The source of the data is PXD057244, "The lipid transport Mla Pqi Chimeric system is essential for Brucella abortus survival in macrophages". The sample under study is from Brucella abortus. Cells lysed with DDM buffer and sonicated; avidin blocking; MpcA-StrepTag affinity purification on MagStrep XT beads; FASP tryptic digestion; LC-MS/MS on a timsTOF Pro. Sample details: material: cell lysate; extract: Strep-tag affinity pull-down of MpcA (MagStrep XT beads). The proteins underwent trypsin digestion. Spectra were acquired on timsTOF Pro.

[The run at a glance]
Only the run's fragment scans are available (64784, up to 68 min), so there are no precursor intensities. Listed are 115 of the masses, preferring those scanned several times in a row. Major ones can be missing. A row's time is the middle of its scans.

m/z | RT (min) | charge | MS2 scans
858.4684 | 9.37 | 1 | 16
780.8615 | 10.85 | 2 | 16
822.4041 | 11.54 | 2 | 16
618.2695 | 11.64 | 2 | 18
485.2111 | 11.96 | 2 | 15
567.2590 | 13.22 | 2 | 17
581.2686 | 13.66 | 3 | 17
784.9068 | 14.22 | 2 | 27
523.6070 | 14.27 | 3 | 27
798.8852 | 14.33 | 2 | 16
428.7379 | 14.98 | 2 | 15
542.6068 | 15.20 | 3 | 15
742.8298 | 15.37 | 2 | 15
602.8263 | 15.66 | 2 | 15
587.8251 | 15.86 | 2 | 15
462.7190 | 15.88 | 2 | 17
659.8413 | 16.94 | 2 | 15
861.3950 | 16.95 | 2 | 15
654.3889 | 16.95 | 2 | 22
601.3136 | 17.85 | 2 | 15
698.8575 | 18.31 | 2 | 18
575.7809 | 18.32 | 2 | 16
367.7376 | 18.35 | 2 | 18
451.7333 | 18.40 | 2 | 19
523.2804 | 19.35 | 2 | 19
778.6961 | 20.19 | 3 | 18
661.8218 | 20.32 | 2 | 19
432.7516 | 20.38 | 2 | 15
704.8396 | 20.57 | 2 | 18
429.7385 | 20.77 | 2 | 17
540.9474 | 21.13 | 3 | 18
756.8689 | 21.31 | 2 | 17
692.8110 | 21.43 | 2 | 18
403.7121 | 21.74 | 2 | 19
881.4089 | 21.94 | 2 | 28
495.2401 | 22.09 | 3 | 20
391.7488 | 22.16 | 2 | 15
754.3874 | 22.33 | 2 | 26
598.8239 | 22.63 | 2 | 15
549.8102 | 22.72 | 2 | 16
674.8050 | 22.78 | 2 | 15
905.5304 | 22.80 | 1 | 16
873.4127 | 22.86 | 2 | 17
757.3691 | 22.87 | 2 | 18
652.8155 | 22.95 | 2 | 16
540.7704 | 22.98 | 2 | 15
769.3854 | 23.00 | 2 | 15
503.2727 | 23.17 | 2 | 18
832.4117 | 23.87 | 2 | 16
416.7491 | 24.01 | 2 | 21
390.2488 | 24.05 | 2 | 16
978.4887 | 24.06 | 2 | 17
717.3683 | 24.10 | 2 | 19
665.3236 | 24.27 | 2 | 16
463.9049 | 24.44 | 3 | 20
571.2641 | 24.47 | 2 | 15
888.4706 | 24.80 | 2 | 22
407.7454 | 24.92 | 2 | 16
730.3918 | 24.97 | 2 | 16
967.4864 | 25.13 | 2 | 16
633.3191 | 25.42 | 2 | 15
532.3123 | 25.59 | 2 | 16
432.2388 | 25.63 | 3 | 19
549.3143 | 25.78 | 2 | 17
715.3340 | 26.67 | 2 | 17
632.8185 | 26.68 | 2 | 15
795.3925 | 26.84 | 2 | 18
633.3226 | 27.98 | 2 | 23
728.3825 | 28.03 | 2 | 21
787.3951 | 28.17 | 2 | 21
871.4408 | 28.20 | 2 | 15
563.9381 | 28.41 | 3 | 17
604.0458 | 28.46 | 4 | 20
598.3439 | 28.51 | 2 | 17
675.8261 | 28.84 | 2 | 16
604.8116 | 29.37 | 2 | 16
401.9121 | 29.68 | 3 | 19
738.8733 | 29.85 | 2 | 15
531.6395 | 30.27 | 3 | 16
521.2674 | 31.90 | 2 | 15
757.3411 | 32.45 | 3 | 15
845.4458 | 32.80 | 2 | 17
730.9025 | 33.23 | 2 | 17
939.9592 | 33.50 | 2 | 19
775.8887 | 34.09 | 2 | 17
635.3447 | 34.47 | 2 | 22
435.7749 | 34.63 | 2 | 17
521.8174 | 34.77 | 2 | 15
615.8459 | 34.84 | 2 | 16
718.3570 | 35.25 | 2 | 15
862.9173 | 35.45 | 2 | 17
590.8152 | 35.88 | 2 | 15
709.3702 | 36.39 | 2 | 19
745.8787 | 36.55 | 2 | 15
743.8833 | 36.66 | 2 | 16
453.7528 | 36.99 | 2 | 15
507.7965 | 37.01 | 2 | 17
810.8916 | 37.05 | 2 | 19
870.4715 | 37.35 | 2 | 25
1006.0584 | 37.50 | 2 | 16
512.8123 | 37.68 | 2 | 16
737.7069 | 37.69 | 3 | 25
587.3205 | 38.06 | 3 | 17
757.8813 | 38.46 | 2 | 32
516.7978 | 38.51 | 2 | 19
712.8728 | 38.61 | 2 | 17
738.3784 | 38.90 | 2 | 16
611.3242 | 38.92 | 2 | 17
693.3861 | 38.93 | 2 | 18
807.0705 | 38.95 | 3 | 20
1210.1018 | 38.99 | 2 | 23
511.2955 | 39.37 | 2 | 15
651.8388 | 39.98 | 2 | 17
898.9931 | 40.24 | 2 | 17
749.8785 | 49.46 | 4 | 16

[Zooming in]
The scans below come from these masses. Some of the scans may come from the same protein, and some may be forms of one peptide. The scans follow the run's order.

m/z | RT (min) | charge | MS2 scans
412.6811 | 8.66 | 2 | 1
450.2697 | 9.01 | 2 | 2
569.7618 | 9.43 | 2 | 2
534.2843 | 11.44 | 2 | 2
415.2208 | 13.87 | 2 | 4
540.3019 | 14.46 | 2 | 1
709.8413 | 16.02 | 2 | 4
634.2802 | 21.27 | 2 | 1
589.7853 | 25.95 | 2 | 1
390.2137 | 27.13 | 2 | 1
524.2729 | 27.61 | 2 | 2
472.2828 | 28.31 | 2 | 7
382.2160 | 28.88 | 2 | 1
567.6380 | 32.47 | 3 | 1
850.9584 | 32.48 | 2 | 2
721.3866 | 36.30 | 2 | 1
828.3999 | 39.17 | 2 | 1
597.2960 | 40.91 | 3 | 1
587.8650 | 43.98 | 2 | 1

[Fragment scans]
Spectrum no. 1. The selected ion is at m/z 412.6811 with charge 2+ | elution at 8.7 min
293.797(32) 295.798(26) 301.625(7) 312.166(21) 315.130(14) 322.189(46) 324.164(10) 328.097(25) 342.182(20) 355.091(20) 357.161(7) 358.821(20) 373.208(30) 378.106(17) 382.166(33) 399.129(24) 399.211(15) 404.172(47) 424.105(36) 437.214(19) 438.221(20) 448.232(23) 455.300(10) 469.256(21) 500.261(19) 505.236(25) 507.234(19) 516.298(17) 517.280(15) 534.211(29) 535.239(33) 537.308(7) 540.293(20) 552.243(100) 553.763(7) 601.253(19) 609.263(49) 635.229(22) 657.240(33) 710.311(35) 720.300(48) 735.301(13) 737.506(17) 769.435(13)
Assigned peaks: 322.19 is y2; 437.21 is y3; 552.24 is y4; 609.26 is y5; 710.31 is y6; 404.17 is p-NH3(2+)
Candidates: {"NTGDDFR": "99%"}

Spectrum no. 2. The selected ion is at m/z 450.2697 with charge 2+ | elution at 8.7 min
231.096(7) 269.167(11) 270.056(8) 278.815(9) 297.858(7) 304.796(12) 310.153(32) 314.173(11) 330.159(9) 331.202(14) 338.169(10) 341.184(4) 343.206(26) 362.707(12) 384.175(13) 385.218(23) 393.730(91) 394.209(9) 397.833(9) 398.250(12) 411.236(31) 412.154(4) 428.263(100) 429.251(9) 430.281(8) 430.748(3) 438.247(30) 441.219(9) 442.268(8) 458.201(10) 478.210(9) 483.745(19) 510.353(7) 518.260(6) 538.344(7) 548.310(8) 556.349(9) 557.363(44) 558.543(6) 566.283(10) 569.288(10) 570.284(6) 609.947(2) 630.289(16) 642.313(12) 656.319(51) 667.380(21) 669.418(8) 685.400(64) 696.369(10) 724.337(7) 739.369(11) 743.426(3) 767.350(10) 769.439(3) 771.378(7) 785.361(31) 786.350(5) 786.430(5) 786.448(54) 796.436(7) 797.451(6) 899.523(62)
Assigned peaks: 428.26 is y4; 556.35 is y5; 685.40 is y6; 343.21 is y6(2+); 786.45 is y7; 393.73 is y7(2+); 411.24 is y4-NH3; 667.38 is y6-H2O; 385.22 is y7-NH3(2+)
Candidates: {"LTEKPVGR": "95%"}

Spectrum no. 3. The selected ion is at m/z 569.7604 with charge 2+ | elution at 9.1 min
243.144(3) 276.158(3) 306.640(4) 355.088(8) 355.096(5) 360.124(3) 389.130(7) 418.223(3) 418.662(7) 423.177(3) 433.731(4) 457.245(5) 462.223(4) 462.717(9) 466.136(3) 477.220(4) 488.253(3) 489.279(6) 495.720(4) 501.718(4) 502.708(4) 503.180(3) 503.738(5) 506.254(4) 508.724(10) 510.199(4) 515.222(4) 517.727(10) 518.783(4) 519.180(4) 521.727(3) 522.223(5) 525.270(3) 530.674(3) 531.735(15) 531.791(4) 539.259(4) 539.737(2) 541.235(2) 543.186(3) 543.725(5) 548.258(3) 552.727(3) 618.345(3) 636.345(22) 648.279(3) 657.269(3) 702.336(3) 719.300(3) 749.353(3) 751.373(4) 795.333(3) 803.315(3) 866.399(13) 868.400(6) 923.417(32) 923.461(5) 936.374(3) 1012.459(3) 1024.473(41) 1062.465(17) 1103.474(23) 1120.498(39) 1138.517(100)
Against scan 1, this peptide measures about 314.16 Da heavier. Moved by the same mass: that scan's y2 to 636.35 (y5 here), y3 to 751.37 (y6 here), y4 to 866.40 (y7 here), y5 to 923.42 (y8 here), y6 to 1024.47 (y9 here).
Assigned peaks: 489.28 is y4; 636.35 is y5; 751.37 is y6; 866.40 is y7; 923.42 is y8; 462.22 is y8(2+); 1024.47 is y9; 503.18 is b5; 618.35 is y5-H2O; 503.74 is y9-H2O(2+); 1138.52 is p; 389.13 is int TGDD
Candidates: {"NTGDDFREGK": "99%"}

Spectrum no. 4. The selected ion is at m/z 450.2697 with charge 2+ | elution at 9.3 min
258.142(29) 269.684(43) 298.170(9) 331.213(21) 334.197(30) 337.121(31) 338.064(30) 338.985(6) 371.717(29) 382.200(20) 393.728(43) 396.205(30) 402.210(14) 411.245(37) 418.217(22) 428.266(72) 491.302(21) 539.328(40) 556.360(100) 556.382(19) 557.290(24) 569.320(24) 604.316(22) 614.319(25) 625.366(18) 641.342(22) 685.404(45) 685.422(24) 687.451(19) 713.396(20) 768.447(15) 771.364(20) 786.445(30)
Same precursor as scan 2. Recurring here: scan 2's y4, y5, y6, y7 and y7(2+).
Assigned peaks: 331.21 is y3; 428.27 is y4; 556.36 is y5; 685.40 is y6; 786.45 is y7; 393.73 is y7(2+); 569.32 is b5; 411.25 is y4-NH3; 539.33 is y5-NH3; 334.20 is y6-H2O(2+); 768.45 is y7-H2O
Candidates: {"LTEKPVGR": "99%"}

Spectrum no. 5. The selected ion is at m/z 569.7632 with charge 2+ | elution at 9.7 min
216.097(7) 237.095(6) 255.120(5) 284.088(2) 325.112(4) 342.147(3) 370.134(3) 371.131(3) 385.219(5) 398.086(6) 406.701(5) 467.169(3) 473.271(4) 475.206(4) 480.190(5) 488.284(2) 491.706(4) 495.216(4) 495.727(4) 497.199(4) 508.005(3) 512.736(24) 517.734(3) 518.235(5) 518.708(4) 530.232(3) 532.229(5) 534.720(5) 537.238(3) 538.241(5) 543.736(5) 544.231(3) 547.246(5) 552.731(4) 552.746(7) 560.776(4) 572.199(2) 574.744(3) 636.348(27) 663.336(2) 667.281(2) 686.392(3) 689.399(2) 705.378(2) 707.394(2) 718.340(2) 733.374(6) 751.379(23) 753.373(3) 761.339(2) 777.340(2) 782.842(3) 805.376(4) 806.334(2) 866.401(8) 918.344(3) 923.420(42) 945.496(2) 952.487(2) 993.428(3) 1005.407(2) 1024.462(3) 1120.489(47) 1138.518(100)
The same precursor as scan 3. Shared peaks include scan 3's y5, y6, y7, y8 and y9.
Assigned peaks: 636.35 is y5; 751.38 is y6; 866.40 is y7; 923.42 is y8; 1024.46 is y9; 512.74 is y9(2+); 216.10 is b2; 806.33 is b7; 733.37 is y6-H2O; 370.13 is b4-H2O; 918.34 is b8-NH3
Candidates: {"NTGDDFREGK": "99%"}

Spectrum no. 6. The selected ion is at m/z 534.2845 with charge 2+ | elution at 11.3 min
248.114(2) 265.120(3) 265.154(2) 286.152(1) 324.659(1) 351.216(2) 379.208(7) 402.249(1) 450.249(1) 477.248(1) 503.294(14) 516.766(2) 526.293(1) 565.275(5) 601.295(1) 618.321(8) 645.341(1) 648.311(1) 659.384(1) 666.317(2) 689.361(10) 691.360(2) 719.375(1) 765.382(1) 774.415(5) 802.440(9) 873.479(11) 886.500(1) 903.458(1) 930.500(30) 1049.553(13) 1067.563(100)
Assigned peaks: 402.25 is y3; 503.29 is y4; 618.32 is y5; 689.36 is y6; 802.44 is y7; 873.48 is y8; 930.50 is y9; 379.21 is b4; 450.25 is b5; 565.28 is b6; 666.32 is b7; 765.38 is b8; 286.15 is y2-NH3; 601.30 is y5-NH3; 248.11 is b3-H2O; 648.31 is b7-H2O; 324.66 is b7-H2O(2+); 351.22 is a4; 1067.56 is p
Candidates: {"HGAIADTVQR": "99%"}

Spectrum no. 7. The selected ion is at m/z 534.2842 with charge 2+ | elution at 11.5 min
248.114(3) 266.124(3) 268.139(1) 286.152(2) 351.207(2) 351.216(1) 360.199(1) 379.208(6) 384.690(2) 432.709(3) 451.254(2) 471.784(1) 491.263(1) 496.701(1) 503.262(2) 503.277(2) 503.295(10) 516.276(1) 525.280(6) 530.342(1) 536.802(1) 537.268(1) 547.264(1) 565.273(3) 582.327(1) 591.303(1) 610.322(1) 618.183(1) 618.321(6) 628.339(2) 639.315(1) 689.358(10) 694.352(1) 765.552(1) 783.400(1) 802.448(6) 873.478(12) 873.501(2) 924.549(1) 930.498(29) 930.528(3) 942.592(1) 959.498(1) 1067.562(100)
Same precursor as scan 6 and at about the same time. The peaks in common include that scan's b4, b6, y4, y5, y6, y7, y8 and y9.
Assigned peaks: 503.30 is y4; 618.32 is y5; 689.36 is y6; 802.45 is y7; 873.48 is y8; 930.50 is y9; 266.12 is b3; 379.21 is b4; 565.27 is b6; 286.15 is y2-NH3; 248.11 is b3-H2O; 547.26 is b6-H2O; 351.22 is a4; 525.28 is p-H2O(2+); 1067.56 is p
Candidates: {"HGAIADTVQR": "99%"}

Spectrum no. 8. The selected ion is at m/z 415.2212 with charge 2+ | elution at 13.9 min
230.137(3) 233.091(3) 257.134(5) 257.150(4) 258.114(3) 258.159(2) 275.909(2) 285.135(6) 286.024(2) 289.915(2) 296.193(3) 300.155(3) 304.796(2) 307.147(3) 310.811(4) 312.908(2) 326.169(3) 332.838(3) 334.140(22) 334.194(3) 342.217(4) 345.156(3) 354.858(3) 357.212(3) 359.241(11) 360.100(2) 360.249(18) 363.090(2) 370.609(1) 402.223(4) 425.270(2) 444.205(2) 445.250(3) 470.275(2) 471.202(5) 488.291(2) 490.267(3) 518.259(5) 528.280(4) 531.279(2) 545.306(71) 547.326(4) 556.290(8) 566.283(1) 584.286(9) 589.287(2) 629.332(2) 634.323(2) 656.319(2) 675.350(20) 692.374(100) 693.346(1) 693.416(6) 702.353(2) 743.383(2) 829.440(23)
Assigned peaks: 359.24 is y3; 545.31 is y5; 692.37 is y6; 285.14 is b2; 471.20 is b4; 584.29 is b5; 342.22 is y3-NH3; 470.28 is y4-H2O; 528.28 is y5-NH3; 675.35 is y6-NH3; 556.29 is a5; 829.44 is p; 300.16 is int GEI; 334.14 is int FGE
Candidates: {"HFGEIAR": "99%"}

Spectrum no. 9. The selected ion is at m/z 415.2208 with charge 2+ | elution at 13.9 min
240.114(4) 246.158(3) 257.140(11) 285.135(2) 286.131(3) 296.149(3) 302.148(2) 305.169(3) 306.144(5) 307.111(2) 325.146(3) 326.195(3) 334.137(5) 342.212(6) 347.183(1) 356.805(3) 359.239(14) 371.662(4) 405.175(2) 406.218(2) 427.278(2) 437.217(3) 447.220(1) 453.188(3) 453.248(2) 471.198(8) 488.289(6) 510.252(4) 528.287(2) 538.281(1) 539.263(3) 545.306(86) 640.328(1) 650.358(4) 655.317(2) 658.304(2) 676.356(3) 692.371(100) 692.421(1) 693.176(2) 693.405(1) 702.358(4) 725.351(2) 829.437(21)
The same precursor as scan 8 and at about the same time. Shared peaks include that scan's b2, b4, y3, y5 and y6.
Assigned peaks: 246.16 is y2; 359.24 is y3; 488.29 is y4; 545.31 is y5; 692.37 is y6; 285.14 is b2; 471.20 is b4; 655.32 is b6; 342.21 is y3-NH3; 528.29 is y5-NH3; 453.19 is b4-H2O; 257.14 is a2; 406.22 is p-H2O(2+); 829.44 is p; 334.14 is int FGE; 447.22 is int FGEI
Candidates: {"HFGEIAR": "99%"}

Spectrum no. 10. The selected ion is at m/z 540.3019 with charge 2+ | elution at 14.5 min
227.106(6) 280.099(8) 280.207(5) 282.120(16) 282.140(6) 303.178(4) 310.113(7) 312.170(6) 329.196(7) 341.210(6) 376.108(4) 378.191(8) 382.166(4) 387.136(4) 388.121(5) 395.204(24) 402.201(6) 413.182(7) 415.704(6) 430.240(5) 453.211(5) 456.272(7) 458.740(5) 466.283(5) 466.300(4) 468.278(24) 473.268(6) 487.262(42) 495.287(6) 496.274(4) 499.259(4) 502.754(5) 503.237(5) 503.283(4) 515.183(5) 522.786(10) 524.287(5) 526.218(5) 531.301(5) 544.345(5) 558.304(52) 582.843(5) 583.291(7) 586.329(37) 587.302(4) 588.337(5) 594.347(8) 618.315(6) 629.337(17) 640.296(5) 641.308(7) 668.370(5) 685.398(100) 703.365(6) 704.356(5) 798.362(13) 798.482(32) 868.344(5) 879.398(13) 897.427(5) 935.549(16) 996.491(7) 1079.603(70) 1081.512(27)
Assigned peaks: 329.20 is y3; 430.24 is y4; 487.26 is y5; 586.33 is y6; 685.40 is y7; 798.48 is y8; 935.55 is y9; 468.28 is y9(2+); 282.12 is b3; 395.20 is b4; 312.17 is y3-NH3; 668.37 is y7-NH3; 531.30 is p-H2O(2+)
Candidates: {"GSHIVVGTPGR": "99%"}

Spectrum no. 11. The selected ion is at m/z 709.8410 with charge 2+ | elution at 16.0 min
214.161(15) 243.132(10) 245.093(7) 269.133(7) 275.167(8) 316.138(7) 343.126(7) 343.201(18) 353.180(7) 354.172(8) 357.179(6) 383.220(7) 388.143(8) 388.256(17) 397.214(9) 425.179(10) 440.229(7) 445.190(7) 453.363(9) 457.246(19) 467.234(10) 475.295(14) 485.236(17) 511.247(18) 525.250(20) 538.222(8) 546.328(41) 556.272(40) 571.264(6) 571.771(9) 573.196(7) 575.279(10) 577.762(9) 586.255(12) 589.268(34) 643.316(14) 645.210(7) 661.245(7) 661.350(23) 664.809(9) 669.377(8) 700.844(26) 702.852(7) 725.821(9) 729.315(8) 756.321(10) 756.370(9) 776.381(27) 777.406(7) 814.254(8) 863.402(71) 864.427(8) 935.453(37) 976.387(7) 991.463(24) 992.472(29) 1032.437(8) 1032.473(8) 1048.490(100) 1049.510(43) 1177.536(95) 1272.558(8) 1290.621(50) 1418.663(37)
Assigned peaks: 275.17 is y2; 388.26 is y3; 475.30 is y4; 546.33 is y5; 661.35 is y6; 776.38 is y7; 863.40 is y8; 991.46 is y10; 1048.49 is y11; 1177.54 is y12; 589.27 is y12(2+); 1290.62 is y13; 485.24 is b6; 556.27 is b7; 643.32 is b8; 1272.56 is b14; 353.18 is b4-H2O; 700.84 is p-H2O(2+); 243.13 is int IE; 357.18 is int IEGG; 992.47 is y10 13C
Candidates: {"GAIEGGASDDASLQK": "99%"}

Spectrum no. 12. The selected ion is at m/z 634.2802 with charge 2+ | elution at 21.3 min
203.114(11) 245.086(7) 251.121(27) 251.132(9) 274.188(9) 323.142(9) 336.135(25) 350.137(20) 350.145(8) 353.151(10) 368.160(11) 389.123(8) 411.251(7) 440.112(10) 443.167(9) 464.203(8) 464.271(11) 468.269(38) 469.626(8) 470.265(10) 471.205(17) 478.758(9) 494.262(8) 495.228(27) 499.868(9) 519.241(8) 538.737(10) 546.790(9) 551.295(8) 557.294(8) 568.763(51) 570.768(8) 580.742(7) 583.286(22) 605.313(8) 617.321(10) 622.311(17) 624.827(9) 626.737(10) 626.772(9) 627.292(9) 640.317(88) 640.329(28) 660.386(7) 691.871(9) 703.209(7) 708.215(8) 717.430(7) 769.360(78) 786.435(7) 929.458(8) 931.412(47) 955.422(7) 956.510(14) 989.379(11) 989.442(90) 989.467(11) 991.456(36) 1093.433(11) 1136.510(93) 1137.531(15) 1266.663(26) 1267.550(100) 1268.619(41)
Assigned peaks: 274.19 is y2; 411.25 is y3; 468.27 is y4; 583.29 is y5; 640.32 is y6; 769.36 is y7; 989.44 is y9; 495.23 is y9(2+); 1136.51 is y10; 568.76 is y10(2+); 336.14 is b3; 1093.43 is b10; 622.31 is y6-H2O; 251.12 is a2; 1267.55 is p; 350.14 is int GYE; 368.16 is int FGY
Candidates: {"MFGYEGDGHVR": "99%"}

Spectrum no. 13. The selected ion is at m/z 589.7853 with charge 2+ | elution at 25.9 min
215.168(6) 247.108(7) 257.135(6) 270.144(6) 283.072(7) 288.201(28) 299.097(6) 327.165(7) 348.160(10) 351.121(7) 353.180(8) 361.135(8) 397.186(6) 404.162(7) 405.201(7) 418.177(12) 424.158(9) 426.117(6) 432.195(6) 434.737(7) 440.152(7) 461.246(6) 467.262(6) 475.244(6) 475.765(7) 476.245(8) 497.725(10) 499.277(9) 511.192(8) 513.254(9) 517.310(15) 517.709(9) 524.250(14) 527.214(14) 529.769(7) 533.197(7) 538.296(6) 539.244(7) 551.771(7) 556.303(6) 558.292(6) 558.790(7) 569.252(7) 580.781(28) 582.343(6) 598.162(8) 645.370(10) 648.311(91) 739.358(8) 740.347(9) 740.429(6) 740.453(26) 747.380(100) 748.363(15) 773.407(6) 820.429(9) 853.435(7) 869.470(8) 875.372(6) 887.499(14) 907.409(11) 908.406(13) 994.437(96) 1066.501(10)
Assigned peaks: 288.20 is y2; 648.31 is y6; 747.38 is y7; 907.41 is y8; 994.44 is y9; 497.73 is y9(2+); 580.78 is p-H2O(2+); 418.18 is int ASC[Carbamidomethyl]V
Candidates: {"IASC[Carbamidomethyl]VGGMDIR": "99%"}

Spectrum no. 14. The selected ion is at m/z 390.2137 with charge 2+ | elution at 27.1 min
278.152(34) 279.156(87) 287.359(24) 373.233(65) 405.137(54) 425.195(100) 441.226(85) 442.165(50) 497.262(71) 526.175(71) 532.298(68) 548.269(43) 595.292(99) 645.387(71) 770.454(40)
Assigned peaks: 278.15 is y2; 425.20 is y3; 595.29 is y5
Candidates: {"AIGLM[Oxidation]MK": "90%", "AIGLMM[Oxidation]K": "10%"}
The peaks do not settle the modification site.

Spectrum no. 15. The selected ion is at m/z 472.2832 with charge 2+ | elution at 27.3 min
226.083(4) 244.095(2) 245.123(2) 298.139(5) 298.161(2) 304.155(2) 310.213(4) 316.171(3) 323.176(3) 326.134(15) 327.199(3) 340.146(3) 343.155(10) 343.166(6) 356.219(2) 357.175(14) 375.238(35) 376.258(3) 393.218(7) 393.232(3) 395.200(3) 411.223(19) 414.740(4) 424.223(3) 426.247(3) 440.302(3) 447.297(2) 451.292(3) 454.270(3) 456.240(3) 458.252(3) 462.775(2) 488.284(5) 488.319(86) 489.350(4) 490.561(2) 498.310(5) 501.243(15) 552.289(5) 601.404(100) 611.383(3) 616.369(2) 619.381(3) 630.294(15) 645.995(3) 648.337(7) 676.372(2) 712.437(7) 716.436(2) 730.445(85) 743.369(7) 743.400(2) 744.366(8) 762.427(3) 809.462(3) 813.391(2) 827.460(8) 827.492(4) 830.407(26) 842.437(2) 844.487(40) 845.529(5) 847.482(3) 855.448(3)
Assigned peaks: 375.24 is y3; 488.32 is y4; 601.40 is y5; 730.45 is y6; 844.49 is y7; 343.17 is b3; 456.24 is b4; 245.12 is y2-NH3; 712.44 is y6-H2O; 827.46 is y7-NH3; 326.13 is b3-NH3; 226.08 is int NE-H2O; 244.10 is int NE; 356.22 is int ELI; 357.18 is int NEL
Candidates: {"VNELILSR": "99%"}

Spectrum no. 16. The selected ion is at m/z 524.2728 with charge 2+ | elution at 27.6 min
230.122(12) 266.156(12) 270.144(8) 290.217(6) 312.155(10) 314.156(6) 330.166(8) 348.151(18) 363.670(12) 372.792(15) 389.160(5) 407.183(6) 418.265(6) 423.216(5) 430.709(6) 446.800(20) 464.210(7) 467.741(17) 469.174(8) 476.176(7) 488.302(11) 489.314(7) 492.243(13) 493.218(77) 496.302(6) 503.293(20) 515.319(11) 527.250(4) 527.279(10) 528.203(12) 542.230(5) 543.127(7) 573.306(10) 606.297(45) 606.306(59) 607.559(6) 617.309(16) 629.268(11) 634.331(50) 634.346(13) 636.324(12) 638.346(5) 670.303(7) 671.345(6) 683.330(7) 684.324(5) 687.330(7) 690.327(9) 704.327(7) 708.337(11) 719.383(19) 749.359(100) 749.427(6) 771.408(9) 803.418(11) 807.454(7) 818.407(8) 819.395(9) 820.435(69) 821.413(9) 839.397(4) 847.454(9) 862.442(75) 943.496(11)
Assigned peaks: 503.29 is y4; 634.33 is y5; 749.36 is y6; 862.44 is y7; 617.31 is y5-NH3; 423.22 is y7-NH3(2+); 528.20 is b5-NH3
Candidates: {"NALDMSQLR": "90%"}
Probably co-isolated: EVTLLSAC[Carbamidomethyl]R, 2+, precursor 524.78. Ions: 330.17 is b3; 493.22 is y4; 606.31 is y5; 719.38 is y6; 820.44 is y7

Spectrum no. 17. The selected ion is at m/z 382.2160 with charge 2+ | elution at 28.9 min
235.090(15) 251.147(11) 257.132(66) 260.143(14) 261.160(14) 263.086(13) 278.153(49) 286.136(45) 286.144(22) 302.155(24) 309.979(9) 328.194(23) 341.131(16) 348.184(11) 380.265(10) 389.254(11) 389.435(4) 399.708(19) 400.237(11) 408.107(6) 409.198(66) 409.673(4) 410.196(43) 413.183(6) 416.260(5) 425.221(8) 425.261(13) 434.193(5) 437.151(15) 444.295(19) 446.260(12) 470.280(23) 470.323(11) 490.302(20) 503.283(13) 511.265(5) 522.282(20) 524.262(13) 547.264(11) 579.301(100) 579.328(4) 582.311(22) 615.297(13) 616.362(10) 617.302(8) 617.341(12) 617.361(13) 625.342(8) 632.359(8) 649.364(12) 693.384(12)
Compared with scan 14, this peptide measures about 16.00 Da lighter. Shared peaks include that scan's y2. Shifted by that mass: scan 14's y3 to 409.20, y5 to 579.30.
Assigned peaks: 278.15 is y2; 409.20 is y3; 522.28 is y4; 579.30 is y5; 260.14 is y2-H2O; 302.16 is int GLM
Candidates: {"AIGLMMK": "95%"}

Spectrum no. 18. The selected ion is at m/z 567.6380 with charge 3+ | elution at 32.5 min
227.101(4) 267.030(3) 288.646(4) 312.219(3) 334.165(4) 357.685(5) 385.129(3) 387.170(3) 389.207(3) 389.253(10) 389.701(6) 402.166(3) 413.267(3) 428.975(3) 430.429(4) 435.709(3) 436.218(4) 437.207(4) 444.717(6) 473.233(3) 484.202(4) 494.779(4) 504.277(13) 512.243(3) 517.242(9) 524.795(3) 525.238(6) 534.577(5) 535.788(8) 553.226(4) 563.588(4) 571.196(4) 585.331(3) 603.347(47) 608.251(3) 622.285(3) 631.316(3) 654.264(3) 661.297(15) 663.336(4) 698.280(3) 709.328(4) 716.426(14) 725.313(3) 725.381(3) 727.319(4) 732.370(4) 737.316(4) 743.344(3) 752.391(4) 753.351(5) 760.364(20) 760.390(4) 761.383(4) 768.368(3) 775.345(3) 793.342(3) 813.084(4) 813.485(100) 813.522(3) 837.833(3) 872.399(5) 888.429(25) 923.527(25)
Assigned peaks: 389.25 is y3; 504.28 is y4; 603.35 is y5; 716.43 is y6; 813.49 is y7; 517.24 is b4; 661.30 is b6; 760.36 is b7; 888.43 is b8; 444.72 is b8(2+); 585.33 is y5-H2O; 923.53 is y8-H2O; 743.34 is b7-NH3; 435.71 is b8-H2O(2+); 732.37 is a7
Candidates: {"MKQEGSVQPLVDLTR": "99%"}

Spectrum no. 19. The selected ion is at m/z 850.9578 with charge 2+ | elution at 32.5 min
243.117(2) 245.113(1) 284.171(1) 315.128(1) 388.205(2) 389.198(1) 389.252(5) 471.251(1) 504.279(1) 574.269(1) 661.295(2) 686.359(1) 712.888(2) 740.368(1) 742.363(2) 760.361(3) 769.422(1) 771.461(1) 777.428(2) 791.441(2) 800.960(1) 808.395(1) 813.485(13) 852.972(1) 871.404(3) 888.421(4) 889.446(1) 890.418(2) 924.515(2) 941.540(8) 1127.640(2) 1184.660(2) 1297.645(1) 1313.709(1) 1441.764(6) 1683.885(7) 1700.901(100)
The same neutral mass as scan 18, at another charge and at about the same time. Recurring here: that scan's b6, b7, b8, y3, y4 and y7.
Assigned peaks: 389.25 is y3; 504.28 is y4; 813.49 is y7; 941.54 is y8; 1127.64 is y10; 1184.66 is y11; 1313.71 is y12; 1441.76 is y13; 388.21 is b3; 574.27 is b5; 661.30 is b6; 760.36 is b7; 888.42 is b8; 924.52 is y8-NH3; 243.12 is b2-NH3; 742.36 is b7-H2O; 871.40 is b8-NH3; 1700.90 is p; 315.13 is int QEG
Candidates: {"MKQEGSVQPLVDLTR": "99%"}

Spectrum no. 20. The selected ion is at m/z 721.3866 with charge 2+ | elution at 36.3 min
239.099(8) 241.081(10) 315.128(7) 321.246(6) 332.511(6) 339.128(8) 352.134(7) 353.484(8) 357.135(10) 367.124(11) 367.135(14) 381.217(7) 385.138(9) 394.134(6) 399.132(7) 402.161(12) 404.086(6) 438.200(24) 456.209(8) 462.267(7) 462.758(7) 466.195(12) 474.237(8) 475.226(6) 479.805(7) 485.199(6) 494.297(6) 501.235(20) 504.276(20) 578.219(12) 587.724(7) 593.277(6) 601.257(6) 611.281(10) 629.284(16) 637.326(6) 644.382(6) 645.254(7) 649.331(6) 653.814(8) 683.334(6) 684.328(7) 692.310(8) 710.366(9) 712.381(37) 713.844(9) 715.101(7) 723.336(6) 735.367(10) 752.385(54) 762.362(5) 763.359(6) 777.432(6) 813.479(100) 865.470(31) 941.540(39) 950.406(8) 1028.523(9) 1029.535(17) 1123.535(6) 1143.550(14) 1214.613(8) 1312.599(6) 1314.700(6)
Relative to scan 18, this peptide measures about 259.13 Da lighter. The peaks in common include scan 18's y4 and y7. Shifted by that mass: scan 18's b6 to 402.16 (b4 here), b7 to 501.24 (b5 here), b8 to 629.28 (b6 here).
Assigned peaks: 504.28 is y4; 813.48 is y7; 941.54 is y8; 315.13 is b3; 402.16 is b4; 501.24 is b5; 629.28 is b6; 462.27 is y8-H2O(2+); 462.76 is y8-NH3(2+); 241.08 is b2-NH3; 385.14 is b4-NH3; 611.28 is b6-H2O; 712.38 is p-H2O(2+)
Candidates: {"QEGSVQPLVDLTR": "90%"}

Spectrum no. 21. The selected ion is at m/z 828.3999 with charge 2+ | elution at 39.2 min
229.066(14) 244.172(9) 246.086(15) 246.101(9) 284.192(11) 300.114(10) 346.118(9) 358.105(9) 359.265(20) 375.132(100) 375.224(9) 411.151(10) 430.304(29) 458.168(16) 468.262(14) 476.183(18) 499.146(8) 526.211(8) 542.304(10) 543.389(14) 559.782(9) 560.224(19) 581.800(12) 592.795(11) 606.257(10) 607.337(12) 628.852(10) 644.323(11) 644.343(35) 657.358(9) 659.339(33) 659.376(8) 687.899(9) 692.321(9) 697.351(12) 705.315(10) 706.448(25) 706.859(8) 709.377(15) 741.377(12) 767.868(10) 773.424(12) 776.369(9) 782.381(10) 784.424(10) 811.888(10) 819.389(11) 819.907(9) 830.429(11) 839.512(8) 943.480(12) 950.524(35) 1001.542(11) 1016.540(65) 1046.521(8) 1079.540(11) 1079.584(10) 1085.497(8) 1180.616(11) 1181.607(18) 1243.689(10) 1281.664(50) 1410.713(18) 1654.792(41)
Assigned peaks: 359.27 is y3; 430.30 is y4; 543.39 is y5; 706.45 is y6; 950.52 is y8; 1180.62 is y10; 1281.66 is y11; 1410.71 is y12; 246.09 is b2; 375.13 is b3; 476.18 is b4; 581.80 is y10-H2O(2+); 697.35 is y12-NH3(2+); 229.07 is b2-NH3; 358.11 is b3-NH3; 458.17 is b4-H2O; 819.39 is p-H2O(2+)
Candidates: {"NMETTEDEYLAVIK": "99%"}

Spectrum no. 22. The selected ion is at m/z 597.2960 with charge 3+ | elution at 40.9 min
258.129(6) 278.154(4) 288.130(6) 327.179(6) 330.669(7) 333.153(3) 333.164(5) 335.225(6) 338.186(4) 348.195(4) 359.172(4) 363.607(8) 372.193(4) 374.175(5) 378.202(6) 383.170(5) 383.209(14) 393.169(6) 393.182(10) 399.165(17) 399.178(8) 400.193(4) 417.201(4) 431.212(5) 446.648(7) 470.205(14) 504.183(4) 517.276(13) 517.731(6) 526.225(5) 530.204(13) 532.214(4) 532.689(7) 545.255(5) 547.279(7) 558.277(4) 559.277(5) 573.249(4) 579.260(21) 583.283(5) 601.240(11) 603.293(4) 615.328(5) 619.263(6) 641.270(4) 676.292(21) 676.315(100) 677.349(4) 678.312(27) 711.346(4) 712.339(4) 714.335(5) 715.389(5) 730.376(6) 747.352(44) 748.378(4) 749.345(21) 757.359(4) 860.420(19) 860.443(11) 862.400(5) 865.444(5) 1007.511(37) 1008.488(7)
Assigned peaks: 372.19 is y6(2+); 747.35 is b6; 860.44 is b7
Candidates: {"EDLEFILGEAPEDRR selected as M+1": "20%", "DFDWGKIYADGLFSR": "10%"}
More than one peptide fits the precursor and some of the fragments.

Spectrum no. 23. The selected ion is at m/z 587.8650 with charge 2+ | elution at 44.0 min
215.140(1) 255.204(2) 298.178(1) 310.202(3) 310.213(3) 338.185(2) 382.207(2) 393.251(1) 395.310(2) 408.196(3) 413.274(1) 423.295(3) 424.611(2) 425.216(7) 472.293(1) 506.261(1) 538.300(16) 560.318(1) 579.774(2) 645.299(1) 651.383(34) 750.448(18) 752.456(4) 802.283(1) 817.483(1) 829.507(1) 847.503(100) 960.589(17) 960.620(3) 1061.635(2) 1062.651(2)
Assigned peaks: 338.19 is y2; 425.22 is y3; 538.30 is y4; 651.38 is y5; 750.45 is y6; 847.50 is y7; 960.59 is y8; 1061.64 is y9; 215.14 is b2; 310.21 is b3-H2O; 413.27 is int VILS; 423.30 is int LPVI
Candidates: {"ITLPVILSYR": "99%"}

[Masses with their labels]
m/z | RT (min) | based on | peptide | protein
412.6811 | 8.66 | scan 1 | NTGDDFR | Octaprenyl diphosphate synthase (Q57EW4)
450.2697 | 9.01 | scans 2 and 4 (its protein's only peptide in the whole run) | LTEKPVGR | recG (rests on one peptide)
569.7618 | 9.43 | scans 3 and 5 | NTGDDFREGK | Octaprenyl diphosphate synthase (Q57EW4)
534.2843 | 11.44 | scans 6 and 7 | HGAIADTVQR | Octaprenyl diphosphate synthase (Q57EW4)
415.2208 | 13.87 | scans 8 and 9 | HFGEIAR | Octaprenyl diphosphate synthase (Q57EW4)
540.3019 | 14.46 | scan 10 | GSHIVVGTPGR | ATP-dependent RNA helicase, DEAD/DEAH box family (Q57FP7)
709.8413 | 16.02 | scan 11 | GAIEGGASDDASLQK | Octaprenyl diphosphate synthase (Q57EW4)
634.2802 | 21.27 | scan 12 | MFGYEGDGHVR | Octaprenyl diphosphate synthase (Q57EW4)
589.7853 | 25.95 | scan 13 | IASC[Carbamidomethyl]VGGMDIR | ATP-dependent RNA helicase, DEAD/DEAH box family (Q57FP7)
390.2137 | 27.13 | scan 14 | AIGLM[Oxidation]MK (site uncertain) | Octaprenyl diphosphate synthase (Q57EW4)
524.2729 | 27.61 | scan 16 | NALDMSQLR | ATP-dependent RNA helicase, DEAD/DEAH box family (Q57FP7)
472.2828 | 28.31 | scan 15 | VNELILSR | Octaprenyl diphosphate synthase (Q57EW4)
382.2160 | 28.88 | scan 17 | AIGLMMK | Octaprenyl diphosphate synthase (Q57EW4)
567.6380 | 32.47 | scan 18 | MKQEGSVQPLVDLTR | Octaprenyl diphosphate synthase (Q57EW4)
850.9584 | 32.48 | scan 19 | MKQEGSVQPLVDLTR | Octaprenyl diphosphate synthase (Q57EW4)
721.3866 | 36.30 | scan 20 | QEGSVQPLVDLTR | Octaprenyl diphosphate synthase (Q57EW4)
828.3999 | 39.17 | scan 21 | NMETTEDEYLAVIK | Octaprenyl diphosphate synthase (Q57EW4)
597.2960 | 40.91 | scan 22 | EDLEFILGEAPEDRR selected as M+1 (only a guess) | ATP-dependent RNA helicase, DEAD/DEAH box family (Q57FP7), if the peptide is right
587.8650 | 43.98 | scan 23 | ITLPVILSYR | Octaprenyl diphosphate synthase (Q57EW4)

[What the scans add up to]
- Scans 1, 3, 5, 6, 7, 8, 9, 11, 12, 14, 15, 17, 18, 19, 20, 21 and 23: 12 peptides of Octaprenyl diphosphate synthase (BruAb1_0424, Q57EW4). These scans cover residues 11-25, 31-38, 72-82, 169-182, 240-259, 271-302 and 305-311 of its 338 residues.
- Scans 10, 13 and 16: 3 peptides of ATP-dependent RNA helicase, DEAD/DEAH box family (BruAb1_0121, Q57FP7). These scans cover residues 105-115, 124-134 and 142-150 of its 626 residues. Scan 22 may belong here too.